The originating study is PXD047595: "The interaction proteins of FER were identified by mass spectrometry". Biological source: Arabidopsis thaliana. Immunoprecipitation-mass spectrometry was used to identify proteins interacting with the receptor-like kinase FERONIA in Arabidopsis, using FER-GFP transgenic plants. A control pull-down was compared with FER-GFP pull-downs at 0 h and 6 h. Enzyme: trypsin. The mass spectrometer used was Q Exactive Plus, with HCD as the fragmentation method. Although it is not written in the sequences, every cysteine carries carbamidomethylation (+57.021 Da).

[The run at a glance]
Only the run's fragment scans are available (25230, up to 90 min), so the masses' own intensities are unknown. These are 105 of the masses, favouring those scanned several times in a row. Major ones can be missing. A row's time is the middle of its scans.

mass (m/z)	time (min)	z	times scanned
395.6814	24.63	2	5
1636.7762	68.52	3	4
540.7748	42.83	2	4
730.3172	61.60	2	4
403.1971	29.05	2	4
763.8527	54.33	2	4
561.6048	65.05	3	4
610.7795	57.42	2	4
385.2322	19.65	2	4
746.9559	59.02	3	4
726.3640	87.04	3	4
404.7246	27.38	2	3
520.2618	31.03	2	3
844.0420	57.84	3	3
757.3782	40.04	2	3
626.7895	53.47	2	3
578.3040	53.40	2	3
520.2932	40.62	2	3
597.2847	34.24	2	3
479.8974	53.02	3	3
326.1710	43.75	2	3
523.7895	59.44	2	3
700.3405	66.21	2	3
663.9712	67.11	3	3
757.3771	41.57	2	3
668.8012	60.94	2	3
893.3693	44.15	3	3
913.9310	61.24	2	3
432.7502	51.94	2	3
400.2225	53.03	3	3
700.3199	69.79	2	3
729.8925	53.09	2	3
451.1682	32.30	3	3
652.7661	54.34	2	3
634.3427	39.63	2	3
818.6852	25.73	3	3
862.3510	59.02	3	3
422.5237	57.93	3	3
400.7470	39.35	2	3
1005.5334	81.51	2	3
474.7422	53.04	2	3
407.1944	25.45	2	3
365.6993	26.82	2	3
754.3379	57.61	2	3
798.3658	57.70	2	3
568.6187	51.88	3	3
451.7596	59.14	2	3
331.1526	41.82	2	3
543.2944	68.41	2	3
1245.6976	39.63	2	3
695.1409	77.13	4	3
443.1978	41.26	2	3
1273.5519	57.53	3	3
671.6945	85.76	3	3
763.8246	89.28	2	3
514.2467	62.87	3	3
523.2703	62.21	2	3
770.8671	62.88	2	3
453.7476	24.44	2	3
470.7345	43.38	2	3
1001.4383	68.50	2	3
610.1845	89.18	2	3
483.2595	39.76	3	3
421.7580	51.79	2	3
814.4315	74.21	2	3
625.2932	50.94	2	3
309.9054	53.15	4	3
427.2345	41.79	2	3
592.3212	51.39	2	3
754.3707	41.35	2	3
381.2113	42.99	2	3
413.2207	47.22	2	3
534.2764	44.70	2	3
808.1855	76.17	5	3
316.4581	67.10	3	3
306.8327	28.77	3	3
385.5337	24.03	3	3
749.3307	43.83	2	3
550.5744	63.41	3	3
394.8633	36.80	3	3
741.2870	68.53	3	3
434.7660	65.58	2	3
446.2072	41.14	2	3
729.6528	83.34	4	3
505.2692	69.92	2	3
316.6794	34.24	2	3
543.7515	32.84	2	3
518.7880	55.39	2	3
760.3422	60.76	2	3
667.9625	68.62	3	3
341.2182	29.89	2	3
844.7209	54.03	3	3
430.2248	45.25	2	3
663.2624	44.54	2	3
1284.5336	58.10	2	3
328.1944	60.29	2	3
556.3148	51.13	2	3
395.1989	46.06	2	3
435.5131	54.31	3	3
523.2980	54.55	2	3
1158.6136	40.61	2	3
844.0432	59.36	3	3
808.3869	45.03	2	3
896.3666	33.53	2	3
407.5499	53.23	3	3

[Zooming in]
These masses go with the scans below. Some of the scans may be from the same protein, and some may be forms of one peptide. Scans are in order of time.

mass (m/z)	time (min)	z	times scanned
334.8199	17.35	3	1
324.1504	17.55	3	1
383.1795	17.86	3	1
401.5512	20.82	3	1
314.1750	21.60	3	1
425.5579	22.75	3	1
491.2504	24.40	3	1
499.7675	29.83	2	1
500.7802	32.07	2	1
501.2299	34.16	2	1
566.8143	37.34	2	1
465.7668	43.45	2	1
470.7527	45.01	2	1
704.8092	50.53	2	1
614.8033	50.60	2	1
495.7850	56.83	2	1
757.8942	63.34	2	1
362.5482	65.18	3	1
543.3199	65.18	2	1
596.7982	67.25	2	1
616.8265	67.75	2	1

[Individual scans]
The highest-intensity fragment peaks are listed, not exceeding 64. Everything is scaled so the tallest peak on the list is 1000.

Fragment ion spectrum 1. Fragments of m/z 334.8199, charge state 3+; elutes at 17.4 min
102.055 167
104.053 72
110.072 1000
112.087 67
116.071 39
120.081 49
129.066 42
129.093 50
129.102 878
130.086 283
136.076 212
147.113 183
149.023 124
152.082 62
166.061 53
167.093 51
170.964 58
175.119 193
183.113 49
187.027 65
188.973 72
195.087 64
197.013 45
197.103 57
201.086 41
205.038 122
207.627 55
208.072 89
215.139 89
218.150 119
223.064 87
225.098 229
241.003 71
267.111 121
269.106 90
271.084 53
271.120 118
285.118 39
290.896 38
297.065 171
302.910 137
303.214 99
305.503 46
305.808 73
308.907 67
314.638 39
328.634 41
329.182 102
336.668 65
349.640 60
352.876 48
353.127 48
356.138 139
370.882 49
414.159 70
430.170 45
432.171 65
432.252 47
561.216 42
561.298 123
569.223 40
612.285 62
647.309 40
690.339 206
Interpretation: SHMYHEAK
Chance of being right: 98%
Matched peaks:
147.113 → y1
218.150 → y2
647.309 → y5
305.808 → y7(3+)
225.098 → b2
356.138 → b3
328.634 → b5(2+)
129.102 → y1-H2O
130.086 → y1-NH3
329.182 → y3-H2O
197.103 → a2
430.170 → int YHE
432.171 → int HMY
561.216 → int MYHE
102.055 → imm. E
104.053 → imm. M
110.072 → imm. H
136.076 → imm. Y

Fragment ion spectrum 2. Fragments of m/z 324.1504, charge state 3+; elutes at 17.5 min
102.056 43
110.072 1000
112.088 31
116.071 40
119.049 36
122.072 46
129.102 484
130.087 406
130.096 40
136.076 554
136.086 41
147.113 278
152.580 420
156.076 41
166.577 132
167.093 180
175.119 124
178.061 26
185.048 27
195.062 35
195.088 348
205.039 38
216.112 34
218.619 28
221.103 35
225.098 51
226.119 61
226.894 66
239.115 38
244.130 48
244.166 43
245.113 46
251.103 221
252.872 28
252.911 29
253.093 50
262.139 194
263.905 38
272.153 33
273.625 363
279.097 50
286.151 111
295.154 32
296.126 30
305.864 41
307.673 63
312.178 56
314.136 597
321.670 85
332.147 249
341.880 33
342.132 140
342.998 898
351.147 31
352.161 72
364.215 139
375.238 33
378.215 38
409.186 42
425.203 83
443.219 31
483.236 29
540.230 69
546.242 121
Interpretation: HGHVDYDK
Chance of being right: 99%
Matched peaks:
147.113 → y1
262.139 → y2
425.203 → y3
540.230 → y4
195.088 → b2
332.147 → b3
166.577 → b3(2+)
216.112 → b4(2+)
546.242 → b5
273.625 → b5(2+)
129.102 → y1-H2O
130.087 → y1-NH3
244.130 → y2-H2O
245.113 → y2-NH3
314.136 → b3-H2O
167.093 → a2
251.103 → int DY-CO
279.097 → int DY
352.161 → int HVD
409.186 → int GHVD
110.072 → imm. H
136.076 → imm. Y

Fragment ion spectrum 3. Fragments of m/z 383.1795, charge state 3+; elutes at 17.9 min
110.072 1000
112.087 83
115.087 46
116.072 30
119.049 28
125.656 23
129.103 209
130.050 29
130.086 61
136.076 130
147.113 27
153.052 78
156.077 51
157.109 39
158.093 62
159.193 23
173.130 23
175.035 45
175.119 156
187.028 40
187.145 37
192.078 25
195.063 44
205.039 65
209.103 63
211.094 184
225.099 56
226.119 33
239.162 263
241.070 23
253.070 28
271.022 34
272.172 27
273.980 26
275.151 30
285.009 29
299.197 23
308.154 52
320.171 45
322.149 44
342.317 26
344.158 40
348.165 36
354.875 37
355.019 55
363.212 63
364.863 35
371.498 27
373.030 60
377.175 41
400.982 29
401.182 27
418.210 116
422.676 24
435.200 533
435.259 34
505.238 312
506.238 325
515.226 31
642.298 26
Interpretation: RYDAHSGGER
Chance of being right: 99%
Matched peaks:
175.119 → y1
418.210 → y4
505.238 → y5
642.298 → y6
320.171 → b2
435.200 → b3
506.238 → b4
322.149 → b5(2+)
157.109 → y1-H2O
158.093 → y1-NH3
344.158 → y3-NH3
401.182 → y4-NH3
348.165 → y7-H2O(2+)
377.175 → parent-H2O(3+)
209.103 → int AH
225.099 → int HS
110.072 → imm. H
112.087 → imm. R-NH3
136.076 → imm. Y

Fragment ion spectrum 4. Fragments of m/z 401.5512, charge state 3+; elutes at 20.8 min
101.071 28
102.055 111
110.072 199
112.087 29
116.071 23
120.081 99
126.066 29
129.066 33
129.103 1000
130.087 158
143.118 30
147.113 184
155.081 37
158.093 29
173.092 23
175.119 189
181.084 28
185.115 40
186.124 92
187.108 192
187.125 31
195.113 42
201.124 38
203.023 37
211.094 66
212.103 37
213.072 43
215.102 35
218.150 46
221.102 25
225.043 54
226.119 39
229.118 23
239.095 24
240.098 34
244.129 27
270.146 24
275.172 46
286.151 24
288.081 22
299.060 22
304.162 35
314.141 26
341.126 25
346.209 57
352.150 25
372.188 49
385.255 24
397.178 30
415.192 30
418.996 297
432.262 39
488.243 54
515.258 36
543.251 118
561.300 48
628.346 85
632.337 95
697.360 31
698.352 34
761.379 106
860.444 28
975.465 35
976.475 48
Interpretation: VKDVEAEKER
Chance of being right: 99%
Matched peaks:
175.119 → y1
304.162 → y2
432.262 → y3
561.300 → y4
632.337 → y5
761.379 → y6
860.444 → y7
488.243 → y8(2+)
158.093 → y1-NH3
286.151 → y2-H2O
372.188 → y6-H2O(2+)
102.055 → imm. E
112.087 → imm. R-NH3

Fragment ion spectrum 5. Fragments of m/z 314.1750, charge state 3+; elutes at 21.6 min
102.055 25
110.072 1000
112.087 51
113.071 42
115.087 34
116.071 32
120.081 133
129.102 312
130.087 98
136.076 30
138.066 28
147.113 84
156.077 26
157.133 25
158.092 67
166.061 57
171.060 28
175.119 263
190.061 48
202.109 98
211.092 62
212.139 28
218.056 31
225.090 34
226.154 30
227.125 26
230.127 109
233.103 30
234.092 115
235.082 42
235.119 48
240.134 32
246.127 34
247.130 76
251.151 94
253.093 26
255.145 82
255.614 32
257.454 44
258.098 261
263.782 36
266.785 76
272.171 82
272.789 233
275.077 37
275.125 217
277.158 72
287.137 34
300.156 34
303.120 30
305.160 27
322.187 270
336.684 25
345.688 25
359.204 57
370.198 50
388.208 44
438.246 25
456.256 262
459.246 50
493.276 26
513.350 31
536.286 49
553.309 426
Interpretation: IHHPPSPR
Chance of being right: 99%
Matched peaks:
175.119 → y1
272.171 → y2
359.204 → y3
456.256 → y4
553.309 → y5
277.158 → y5(2+)
345.688 → y6(2+)
251.151 → b2
388.208 → b3
158.092 → y1-NH3
255.145 → y2-NH3
438.246 → y4-H2O
536.286 → y5-NH3
336.684 → y6-H2O(2+)
370.198 → b3-H2O
235.119 → int HP
247.130 → int HH-CO
275.125 → int HH
110.072 → imm. H
112.087 → imm. R-NH3

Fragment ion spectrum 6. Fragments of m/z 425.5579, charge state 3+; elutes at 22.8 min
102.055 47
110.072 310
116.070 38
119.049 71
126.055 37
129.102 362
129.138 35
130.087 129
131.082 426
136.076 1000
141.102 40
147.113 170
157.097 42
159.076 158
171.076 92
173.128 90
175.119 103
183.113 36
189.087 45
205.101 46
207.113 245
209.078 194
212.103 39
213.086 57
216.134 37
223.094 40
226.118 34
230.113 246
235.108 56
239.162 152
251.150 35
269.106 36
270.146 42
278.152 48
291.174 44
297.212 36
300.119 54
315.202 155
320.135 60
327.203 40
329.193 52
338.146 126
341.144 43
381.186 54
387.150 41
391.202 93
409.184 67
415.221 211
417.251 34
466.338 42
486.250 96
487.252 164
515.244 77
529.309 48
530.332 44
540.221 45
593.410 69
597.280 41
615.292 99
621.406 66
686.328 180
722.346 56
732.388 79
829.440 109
Interpretation: SASTVPSDSKPAK
Chance of being right: 99%
Matched peaks:
147.113 → y1
315.202 → y3
530.332 → y5
732.388 → y7
829.440 → y8
415.221 → y8(2+)
159.076 → b2
129.102 → y1-H2O
130.087 → y1-NH3
131.082 → a2
300.119 → int PSD
387.150 → int PSDS
515.244 → int PSDSK

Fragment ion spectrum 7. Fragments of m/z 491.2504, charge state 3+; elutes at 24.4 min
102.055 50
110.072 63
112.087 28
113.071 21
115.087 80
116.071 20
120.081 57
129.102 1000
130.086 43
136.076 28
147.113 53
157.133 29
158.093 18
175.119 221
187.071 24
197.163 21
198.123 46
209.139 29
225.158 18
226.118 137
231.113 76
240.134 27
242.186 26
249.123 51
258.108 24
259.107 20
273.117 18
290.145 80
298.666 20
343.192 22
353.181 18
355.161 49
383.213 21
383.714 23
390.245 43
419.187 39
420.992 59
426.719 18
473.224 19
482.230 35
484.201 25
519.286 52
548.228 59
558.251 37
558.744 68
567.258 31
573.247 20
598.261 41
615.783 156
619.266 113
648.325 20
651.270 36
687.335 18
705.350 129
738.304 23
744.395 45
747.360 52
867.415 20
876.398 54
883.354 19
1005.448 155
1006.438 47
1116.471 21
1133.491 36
Interpretation: LKPQEEKAEEDR
Chance of being right: 99%
Matched peaks:
175.119 → y1
290.145 → y2
419.187 → y3
548.228 → y4
619.266 → y5
747.360 → y6
876.398 → y7
1005.448 → y8
1133.491 → y9
567.258 → y9(2+)
615.783 → y10(2+)
242.186 → b2
158.093 → y1-NH3
273.117 → y2-NH3
1116.471 → y9-NH3
558.251 → y9-H2O(2+)
558.744 → y9-NH3(2+)
225.158 → b2-NH3
355.161 → int PQE
484.201 → int PQEE
102.055 → imm. E
112.087 → imm. R-NH3

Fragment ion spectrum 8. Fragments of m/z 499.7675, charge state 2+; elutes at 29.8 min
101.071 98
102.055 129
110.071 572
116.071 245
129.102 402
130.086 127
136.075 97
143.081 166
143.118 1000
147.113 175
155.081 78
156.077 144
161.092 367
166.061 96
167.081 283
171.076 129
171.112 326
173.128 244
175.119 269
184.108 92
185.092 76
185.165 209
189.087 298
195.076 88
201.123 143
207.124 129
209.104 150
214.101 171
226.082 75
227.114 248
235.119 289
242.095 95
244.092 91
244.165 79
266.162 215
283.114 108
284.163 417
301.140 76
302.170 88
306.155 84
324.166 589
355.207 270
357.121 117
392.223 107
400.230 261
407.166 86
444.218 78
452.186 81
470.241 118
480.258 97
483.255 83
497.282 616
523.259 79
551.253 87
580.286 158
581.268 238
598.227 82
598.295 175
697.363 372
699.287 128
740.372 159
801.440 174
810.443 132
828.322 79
Interpretation: TSLVQDAHK
Chance of being right: 99%
Matched peaks:
147.113 → y1
355.207 → y3
470.241 → y4
598.295 → y5
697.363 → y6
810.443 → y7
189.087 → b2
302.170 → b3
129.102 → y1-H2O
130.086 → y1-NH3
266.162 → y2-H2O
580.286 → y5-H2O
581.268 → y5-NH3
171.076 → b2-H2O
284.163 → b3-H2O
161.092 → a2
452.186 → int QDAH
101.071 → imm. Q
110.071 → imm. H

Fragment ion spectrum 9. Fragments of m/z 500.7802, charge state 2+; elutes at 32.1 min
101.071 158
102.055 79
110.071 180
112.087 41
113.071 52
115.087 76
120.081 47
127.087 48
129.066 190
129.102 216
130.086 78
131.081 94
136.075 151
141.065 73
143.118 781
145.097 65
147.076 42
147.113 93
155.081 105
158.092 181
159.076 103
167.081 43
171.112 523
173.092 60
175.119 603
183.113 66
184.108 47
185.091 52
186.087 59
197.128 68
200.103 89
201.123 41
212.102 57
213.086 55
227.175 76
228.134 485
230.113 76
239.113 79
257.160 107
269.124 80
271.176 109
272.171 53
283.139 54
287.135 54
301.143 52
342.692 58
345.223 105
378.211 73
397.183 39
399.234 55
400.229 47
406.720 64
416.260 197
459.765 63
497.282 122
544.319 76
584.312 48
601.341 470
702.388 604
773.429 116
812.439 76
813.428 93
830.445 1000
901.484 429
Interpretation: VAGATGQAGIR
Chance of being right: 99%
Matched peaks:
175.119 → y1
345.223 → y3
416.260 → y4
544.319 → y5
601.341 → y6
702.388 → y7
773.429 → y8
830.445 → y9
901.484 → y10
171.112 → b2
228.134 → b3
158.092 → y1-NH3
271.176 → y2-NH3
399.234 → y4-NH3
584.312 → y6-NH3
342.692 → y7-H2O(2+)
378.211 → y8-H2O(2+)
812.439 → y9-H2O
406.720 → y9-H2O(2+)
143.118 → a2
129.066 → int AG
131.081 → int TG-CO
141.065 → int TG-H2O
145.097 → int AT-CO
155.081 → int AT-H2O
159.076 → int TG
173.092 → int AT
186.087 → int GQ
200.103 → int QA
212.102 → int GAT-H2O
230.113 → int GAT
269.124 → int TGQ-H2O
287.135 → int TGQ
101.071 → imm. Q
112.087 → imm. R-NH3

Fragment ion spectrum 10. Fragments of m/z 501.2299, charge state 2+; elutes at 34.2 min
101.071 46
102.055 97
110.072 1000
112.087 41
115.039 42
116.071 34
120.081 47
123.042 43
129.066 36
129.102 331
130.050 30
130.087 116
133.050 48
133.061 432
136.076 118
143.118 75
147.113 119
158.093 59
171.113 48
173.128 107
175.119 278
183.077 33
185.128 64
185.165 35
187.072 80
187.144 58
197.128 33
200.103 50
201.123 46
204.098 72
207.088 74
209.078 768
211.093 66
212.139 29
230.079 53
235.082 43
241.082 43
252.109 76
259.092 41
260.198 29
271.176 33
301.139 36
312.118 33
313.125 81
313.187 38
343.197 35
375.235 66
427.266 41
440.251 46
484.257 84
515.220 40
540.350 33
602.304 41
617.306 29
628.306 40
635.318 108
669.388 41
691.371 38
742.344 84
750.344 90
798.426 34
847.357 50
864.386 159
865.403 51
Interpretation: HNDMESLR
Chance of being right: 90%
Matched peaks:
175.119 → y1
375.235 → y3
635.318 → y5
750.344 → y6
864.386 → y7
252.109 → b2
158.093 → y1-NH3
271.176 → y2-NH3
617.306 → y5-H2O
847.357 → y7-NH3
235.082 → b2-NH3
241.082 → b4-NH3(2+)
102.055 → imm. E
110.072 → imm. H
112.087 → imm. R-NH3

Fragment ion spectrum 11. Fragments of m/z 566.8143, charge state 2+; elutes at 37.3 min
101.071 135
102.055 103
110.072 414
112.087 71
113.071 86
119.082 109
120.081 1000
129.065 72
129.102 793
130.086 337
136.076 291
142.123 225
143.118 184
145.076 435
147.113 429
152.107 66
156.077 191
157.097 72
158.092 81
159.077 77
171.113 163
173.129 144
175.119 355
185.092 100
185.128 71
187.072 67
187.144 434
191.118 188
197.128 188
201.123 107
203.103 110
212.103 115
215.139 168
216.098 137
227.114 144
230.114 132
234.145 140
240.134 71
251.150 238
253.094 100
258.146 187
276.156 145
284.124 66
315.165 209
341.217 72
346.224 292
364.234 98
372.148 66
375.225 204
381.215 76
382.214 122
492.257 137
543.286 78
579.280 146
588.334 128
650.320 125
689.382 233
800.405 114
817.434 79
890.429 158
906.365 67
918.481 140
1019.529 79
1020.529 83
Interpretation: ITTQTNVVEK
Chance of being right: 99%
Matched peaks:
147.113 → y1
276.156 → y2
375.225 → y3
588.334 → y5
689.382 → y6
817.434 → y7
918.481 → y8
1019.529 → y9
215.139 → b2
129.102 → y1-H2O
130.086 → y1-NH3
258.146 → y2-H2O
800.405 → y7-NH3
197.128 → b2-H2O
187.144 → a2
315.165 → int TNV
101.071 → imm. Q
102.055 → imm. E
1020.529 → y9 M+1

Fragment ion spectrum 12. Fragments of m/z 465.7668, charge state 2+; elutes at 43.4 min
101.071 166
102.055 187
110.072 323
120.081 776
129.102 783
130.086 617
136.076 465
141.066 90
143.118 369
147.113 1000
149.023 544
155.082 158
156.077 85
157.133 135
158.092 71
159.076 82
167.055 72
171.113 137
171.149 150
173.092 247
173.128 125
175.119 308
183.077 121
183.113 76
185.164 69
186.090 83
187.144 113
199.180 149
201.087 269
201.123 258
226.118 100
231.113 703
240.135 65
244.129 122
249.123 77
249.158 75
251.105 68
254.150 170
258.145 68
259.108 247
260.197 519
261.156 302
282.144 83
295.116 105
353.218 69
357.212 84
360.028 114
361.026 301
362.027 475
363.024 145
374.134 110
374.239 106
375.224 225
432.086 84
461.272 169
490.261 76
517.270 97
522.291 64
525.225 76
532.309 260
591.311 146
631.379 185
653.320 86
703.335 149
Interpretation: EAVVASLNK
Chance of being right: 99%
Matched peaks:
147.113 → y1
261.156 → y2
374.239 → y3
461.272 → y4
532.309 → y5
631.379 → y6
201.087 → b2
129.102 → y1-H2O
130.086 → y1-NH3
244.129 → y2-NH3
357.212 → y3-NH3
258.145 → y5-NH3(2+)
183.077 → b2-H2O
282.144 → b3-H2O
102.055 → a1
173.092 → a2

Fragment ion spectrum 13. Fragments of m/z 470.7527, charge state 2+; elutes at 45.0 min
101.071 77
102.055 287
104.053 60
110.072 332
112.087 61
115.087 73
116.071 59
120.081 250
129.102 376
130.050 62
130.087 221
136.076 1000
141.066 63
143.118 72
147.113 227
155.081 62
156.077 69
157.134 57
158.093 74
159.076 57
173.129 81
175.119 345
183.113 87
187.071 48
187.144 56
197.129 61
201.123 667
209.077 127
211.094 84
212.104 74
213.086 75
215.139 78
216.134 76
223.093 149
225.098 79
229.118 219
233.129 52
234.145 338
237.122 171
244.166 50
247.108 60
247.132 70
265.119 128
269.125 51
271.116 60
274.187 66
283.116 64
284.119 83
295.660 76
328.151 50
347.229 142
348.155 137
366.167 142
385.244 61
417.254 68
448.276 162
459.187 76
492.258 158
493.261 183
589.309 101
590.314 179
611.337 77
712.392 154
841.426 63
Interpretation: VETYTLSK
Chance of being right: 99%
Matched peaks:
147.113 → y1
234.145 → y2
347.229 → y3
448.276 → y4
611.337 → y5
712.392 → y6
841.426 → y7
229.118 → b2
129.102 → y1-H2O
130.087 → y1-NH3
216.134 → y2-H2O
201.123 → a2
348.155 → int TYT-H2O
366.167 → int TYT
102.055 → imm. E
136.076 → imm. Y

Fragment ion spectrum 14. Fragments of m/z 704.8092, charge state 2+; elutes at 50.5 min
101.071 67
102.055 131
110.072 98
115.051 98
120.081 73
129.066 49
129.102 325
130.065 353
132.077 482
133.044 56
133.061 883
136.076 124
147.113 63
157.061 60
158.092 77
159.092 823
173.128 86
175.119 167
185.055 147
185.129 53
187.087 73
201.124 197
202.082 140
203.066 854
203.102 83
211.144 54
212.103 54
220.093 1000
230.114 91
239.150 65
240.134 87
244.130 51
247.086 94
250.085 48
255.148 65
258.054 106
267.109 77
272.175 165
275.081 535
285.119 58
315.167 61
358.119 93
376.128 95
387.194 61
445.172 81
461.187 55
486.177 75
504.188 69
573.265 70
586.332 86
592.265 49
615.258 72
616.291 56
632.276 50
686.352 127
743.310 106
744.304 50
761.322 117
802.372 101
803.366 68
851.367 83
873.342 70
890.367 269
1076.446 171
Interpretation: NCTQKEEWISN
Chance of being right: 99%
Matched peaks:
133.061 → y1
220.093 → y2
275.081 → b2
376.128 → b3
504.188 → b4
632.276 → b5
761.322 → b6
890.367 → b7
1076.446 → b8
115.051 → y1-H2O
202.082 → y2-H2O
203.066 → y2-NH3
315.167 → y3-H2O
258.054 → b2-NH3
358.119 → b3-H2O
486.177 → b4-H2O
615.258 → b5-NH3
743.310 → b6-H2O
744.304 → b6-NH3
873.342 → b7-NH3
247.086 → a2
173.128 → int IS-CO
201.124 → int IS
212.103 → int TQ-H2O
230.114 → int TQ
445.172 → int EEW
573.265 → int KEEW
101.071 → imm. Q
102.055 → imm. E
133.044 → imm. C(cam)
159.092 → imm. W

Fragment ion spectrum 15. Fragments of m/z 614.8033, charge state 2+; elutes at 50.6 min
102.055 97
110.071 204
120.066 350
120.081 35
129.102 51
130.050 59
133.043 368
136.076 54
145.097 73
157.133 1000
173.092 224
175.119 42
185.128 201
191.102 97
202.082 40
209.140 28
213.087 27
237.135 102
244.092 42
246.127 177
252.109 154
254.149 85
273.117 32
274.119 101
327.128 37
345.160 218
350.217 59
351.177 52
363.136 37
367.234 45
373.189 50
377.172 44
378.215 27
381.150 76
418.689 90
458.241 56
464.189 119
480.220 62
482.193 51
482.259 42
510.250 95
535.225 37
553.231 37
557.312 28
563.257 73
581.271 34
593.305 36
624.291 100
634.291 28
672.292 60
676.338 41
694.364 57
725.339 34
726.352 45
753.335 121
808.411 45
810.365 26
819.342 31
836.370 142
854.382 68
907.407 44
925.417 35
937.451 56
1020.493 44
Interpretation: AICIVHNETAT
Chance of being right: 99%
Matched peaks:
120.066 → y1
191.102 → y2
672.292 → y6
185.128 → b2
345.160 → b3
458.241 → b4
557.312 → b5
694.364 → b6
808.411 → b7
937.451 → b8
102.055 → y1-H2O
173.092 → y2-H2O
1020.493 → b9-H2O
157.133 → a2
209.140 → int VH-CO
237.135 → int VH
244.092 → int NE
246.127 → int IC-CO
252.109 → int HN
274.119 → int IC
350.217 → int IVH
351.177 → int VHN
373.189 → int CIV
381.150 → int HNE
480.220 → int VHNE
510.250 → int CIVH
110.071 → imm. H
133.043 → imm. C(cam)

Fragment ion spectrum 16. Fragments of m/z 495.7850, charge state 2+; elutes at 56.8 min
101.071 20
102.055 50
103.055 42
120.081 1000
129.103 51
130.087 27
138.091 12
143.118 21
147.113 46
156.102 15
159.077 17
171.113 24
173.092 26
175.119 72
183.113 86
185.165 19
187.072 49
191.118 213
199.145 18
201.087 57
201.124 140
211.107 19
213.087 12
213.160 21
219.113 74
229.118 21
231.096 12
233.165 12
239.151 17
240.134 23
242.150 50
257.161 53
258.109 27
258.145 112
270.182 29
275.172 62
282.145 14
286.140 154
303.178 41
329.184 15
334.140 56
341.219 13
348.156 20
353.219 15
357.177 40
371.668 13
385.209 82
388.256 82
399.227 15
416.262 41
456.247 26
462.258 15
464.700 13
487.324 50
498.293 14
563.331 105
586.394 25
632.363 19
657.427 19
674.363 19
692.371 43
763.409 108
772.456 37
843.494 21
Interpretation: FADAVVIQK
Chance of being right: 99%
Matched peaks:
147.113 → y1
275.172 → y2
388.256 → y3
487.324 → y4
586.394 → y5
657.427 → y6
772.456 → y7
843.494 → y8
219.113 → b2
334.140 → b3
129.103 → y1-H2O
130.087 → y1-NH3
257.161 → y2-H2O
258.145 → y2-NH3
191.118 → a2
143.118 → int AV-CO
159.077 → int AD-CO
171.113 → int AV
185.165 → int VI-CO
187.072 → int AD
199.145 → int VV
213.160 → int VI
242.150 → int IQ
258.109 → int ADA
270.182 → int AVV
286.140 → int DAV
341.219 → int VIQ
357.177 → int ADAV
385.209 → int DAVV
101.071 → imm. Q
120.081 → imm. F

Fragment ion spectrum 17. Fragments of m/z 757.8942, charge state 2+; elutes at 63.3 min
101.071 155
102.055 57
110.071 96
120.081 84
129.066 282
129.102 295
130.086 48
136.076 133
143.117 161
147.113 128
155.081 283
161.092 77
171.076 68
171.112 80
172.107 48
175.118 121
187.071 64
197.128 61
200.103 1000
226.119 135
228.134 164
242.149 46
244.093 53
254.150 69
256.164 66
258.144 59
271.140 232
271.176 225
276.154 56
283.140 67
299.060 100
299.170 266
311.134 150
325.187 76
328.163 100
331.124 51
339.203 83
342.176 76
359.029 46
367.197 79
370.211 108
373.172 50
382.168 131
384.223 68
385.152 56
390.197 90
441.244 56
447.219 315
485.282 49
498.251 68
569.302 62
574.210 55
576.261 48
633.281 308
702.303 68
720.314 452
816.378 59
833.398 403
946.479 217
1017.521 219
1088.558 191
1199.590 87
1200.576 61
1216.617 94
Interpretation: GAAVQAAILSGEGNEK
Chance of being right: 99%
Matched peaks:
147.113 → y1
276.154 → y2
390.197 → y3
447.219 → y4
576.261 → y5
633.281 → y6
720.314 → y7
833.398 → y8
946.479 → y9
1017.521 → y10
1088.558 → y11
1216.617 → y12
129.066 → b2
200.103 → b3
299.170 → b4
569.302 → b7
129.102 → y1-H2O
130.086 → y1-NH3
258.144 → y2-H2O
373.172 → y3-NH3
702.303 → y7-H2O
816.378 → y8-NH3
1199.590 → y12-NH3
101.071 → a2
172.107 → a3
271.176 → a4
143.117 → int AV-CO
171.112 → int AV
187.071 → int GE
228.134 → int VQ
242.149 → int AAV
244.093 → int NE
256.164 → int AAI
271.140 → int QAA
331.124 → int SGEG
370.211 → int AAVQ
384.223 → int QAAI
102.055 → imm. E

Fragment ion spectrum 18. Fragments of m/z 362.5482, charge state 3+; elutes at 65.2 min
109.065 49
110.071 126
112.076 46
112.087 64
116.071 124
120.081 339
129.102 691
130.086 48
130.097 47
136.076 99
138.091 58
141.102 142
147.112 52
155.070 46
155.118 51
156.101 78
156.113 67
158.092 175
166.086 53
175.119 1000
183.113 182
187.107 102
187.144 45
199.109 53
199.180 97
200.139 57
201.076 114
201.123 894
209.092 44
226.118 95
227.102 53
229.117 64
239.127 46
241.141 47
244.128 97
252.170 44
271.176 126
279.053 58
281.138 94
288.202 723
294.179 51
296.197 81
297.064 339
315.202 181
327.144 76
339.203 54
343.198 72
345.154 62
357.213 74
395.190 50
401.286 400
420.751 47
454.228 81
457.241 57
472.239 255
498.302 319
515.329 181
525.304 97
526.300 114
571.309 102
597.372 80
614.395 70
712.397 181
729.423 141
Interpretation: DLKDVNLIR
Chance of being right: 99%
Matched peaks:
175.119 → y1
288.202 → y2
401.286 → y3
515.329 → y4
614.395 → y5
729.423 → y6
229.117 → b2
357.213 → b3
472.239 → b4
571.309 → b5
158.092 → y1-NH3
271.176 → y2-NH3
498.302 → y4-NH3
597.372 → y5-NH3
712.397 → y6-NH3
420.751 → y7-NH3(2+)
339.203 → b3-H2O
454.228 → b4-H2O
201.123 → a2
244.128 → int KD
343.198 → int KDV
457.241 → int KDVN
112.087 → imm. R-NH3

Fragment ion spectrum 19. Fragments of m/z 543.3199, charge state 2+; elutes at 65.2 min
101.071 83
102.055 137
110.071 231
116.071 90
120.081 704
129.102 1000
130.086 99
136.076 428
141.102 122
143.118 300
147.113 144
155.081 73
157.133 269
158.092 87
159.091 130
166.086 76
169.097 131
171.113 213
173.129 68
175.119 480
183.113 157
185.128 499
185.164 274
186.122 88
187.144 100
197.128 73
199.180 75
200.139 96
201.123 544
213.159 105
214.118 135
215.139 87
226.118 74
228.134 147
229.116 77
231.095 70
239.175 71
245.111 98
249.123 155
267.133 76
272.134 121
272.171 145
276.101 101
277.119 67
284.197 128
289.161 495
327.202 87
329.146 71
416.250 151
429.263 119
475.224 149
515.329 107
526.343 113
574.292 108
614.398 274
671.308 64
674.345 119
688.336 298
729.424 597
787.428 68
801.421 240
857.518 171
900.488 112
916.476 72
Same neutral mass as scan 18, in a different charge state and at about the same time. Recurring here: scan 18's b2, y1, y4, y5 and y6.
Interpretation: DLKDVNLIR
Chance of being right: 98%
Matched peaks:
175.119 → y1
515.329 → y4
614.398 → y5
729.424 → y6
857.518 → y7
429.263 → y7(2+)
229.116 → b2
158.092 → y1-NH3
201.123 → a2
327.202 → int VNL
329.146 → int DVN

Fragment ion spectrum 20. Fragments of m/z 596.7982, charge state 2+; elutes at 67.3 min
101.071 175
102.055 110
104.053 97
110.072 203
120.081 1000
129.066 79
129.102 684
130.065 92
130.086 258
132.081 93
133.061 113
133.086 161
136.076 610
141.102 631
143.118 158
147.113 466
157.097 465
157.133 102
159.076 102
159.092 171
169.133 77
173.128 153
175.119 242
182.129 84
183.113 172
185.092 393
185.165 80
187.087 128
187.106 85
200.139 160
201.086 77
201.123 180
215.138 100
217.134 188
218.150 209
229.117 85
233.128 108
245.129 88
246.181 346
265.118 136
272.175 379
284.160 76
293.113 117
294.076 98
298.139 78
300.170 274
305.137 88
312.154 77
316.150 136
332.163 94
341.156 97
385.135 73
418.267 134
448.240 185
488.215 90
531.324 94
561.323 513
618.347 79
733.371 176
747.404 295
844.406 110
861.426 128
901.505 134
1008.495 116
Interpretation: SPFQDAESIAK
Chance of being right: 99%
Matched peaks:
147.113 → y1
218.150 → y2
418.267 → y4
618.347 → y6
733.371 → y7
861.426 → y8
1008.495 → y9
185.092 → b2
332.163 → b3
129.102 → y1-H2O
130.086 → y1-NH3
200.139 → y2-H2O
201.123 → y2-NH3
844.406 → y8-NH3
157.097 → a2
488.215 → int PFQD
101.071 → imm. Q
102.055 → imm. E
120.081 → imm. F

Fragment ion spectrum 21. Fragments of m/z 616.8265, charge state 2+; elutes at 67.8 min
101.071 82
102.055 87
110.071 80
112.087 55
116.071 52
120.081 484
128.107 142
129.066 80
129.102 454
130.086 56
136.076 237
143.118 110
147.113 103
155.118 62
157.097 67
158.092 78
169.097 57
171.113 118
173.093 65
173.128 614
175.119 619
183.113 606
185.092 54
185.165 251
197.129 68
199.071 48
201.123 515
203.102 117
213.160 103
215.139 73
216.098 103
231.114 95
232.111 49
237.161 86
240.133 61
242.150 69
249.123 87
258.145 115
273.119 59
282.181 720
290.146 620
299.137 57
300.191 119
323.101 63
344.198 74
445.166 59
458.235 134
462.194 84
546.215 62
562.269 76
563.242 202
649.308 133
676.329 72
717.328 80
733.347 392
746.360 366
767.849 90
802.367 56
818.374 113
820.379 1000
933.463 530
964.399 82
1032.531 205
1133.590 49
Interpretation: VTVISGLTGDDR
Chance of being right: 99%
Matched peaks:
175.119 → y1
290.146 → y2
462.194 → y4
563.242 → y5
676.329 → y6
733.347 → y7
820.379 → y8
933.463 → y9
1032.531 → y10
201.123 → b2
300.191 → b3
158.092 → y1-NH3
273.119 → y2-NH3
445.166 → y4-NH3
546.215 → y5-NH3
802.367 → y8-H2O
458.235 → y9-H2O(2+)
183.113 → b2-H2O
282.181 → b3-H2O
173.128 → a2
143.118 → int GL-CO
171.113 → int GL
185.165 → int VI-CO
197.129 → int LT-H2O
213.160 → int VI
215.139 → int LT
240.133 → int ISG-H2O
258.145 → int ISG
112.087 → imm. R-NH3

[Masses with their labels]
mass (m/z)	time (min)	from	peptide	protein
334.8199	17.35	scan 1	SHMYHEAK	LPD1 (or a close relative)
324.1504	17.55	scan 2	HGHVDYDK	LPD1 (or a close relative)
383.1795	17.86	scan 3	RYDAHSGGER	RPT2A
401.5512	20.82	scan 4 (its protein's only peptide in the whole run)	VKDVEAEKER	Patatin (A0A178W4A0) (rests on one peptide)
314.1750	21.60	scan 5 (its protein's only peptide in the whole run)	IHHPPSPR	PHOS32 (rests on one peptide)
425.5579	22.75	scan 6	SASTVPSDSKPAK	F14L17.11
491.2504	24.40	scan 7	LKPQEEKAEEDR	RPT2A (or a close relative)
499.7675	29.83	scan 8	TSLVQDAHK	GDPDL3 (or a close relative)
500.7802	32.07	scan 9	VAGATGQAGIR	PTAC16
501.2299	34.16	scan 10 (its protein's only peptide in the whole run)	HNDMESLR	LCB1 (rests on one peptide)
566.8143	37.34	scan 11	ITTQTNVVEK	GDPDL3
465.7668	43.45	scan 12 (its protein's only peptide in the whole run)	EAVVASLNK	AXR4 (rests on one peptide)
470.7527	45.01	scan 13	VETYTLSK	ACLB-1 (or a close relative)
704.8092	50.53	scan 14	NCTQKEEWISN	AGT1
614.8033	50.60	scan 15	AICIVHNETAT	AGT1
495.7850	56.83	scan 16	FADAVVIQK	GDPDL3
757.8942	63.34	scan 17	GAAVQAAILSGEGNEK	HSP70-4 (or a close relative)
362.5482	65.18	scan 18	DLKDVNLIR	GDPDL3
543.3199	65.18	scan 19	DLKDVNLIR	GDPDL3
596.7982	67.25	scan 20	SPFQDAESIAK	PTAC16
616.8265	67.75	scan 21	VTVISGLTGDDR	F14L17.11

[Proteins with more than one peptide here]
- Scans 1 and 2: 2 peptides of Dihydrolipoyl dehydrogenase 1, mitochondrial (LPD1, Q9M5K3). These scans cover residues 97-104 and 380-387 of its 507 residues. Each could also come from a close relative.
- Scans 3 and 7: 2 peptides of 26S proteasome regulatory subunit 4 homolog A (RPT2A, Q9SZD4). These scans cover residues 88-99 and 297-306 of its 443 residues. 1 of the peptides could also come from a close relative.
- Scans 6 and 21: 2 peptides of F14L17.11 protein (F14L17.11, Q9M9S8). These scans cover residues 291-303 and 353-364 of its 431 residues.
- Scans 8, 11, 16, 18 and 19: 4 peptides of Glycerophosphodiester phosphodiesterase GDPDL3 (GDPDL3, Q9SZ11). These scans cover residues 133-141, 282-290, 577-585 and 596-605 of its 759 residues. 1 of the peptides could also come from a close relative.
- Scans 9 and 20: 2 peptides of Protein PLASTID TRANSCRIPTIONALLY ACTIVE 16, chloroplastic (PTAC16, Q9STF2). These scans cover residues 96-106 and 154-164 of its 510 residues.
- Scans 14 and 15: 2 peptides of Serine--glyoxylate aminotransferase (AGT1, Q56YA5). These scans cover residues 140-150 and 296-306 of its 401 residues.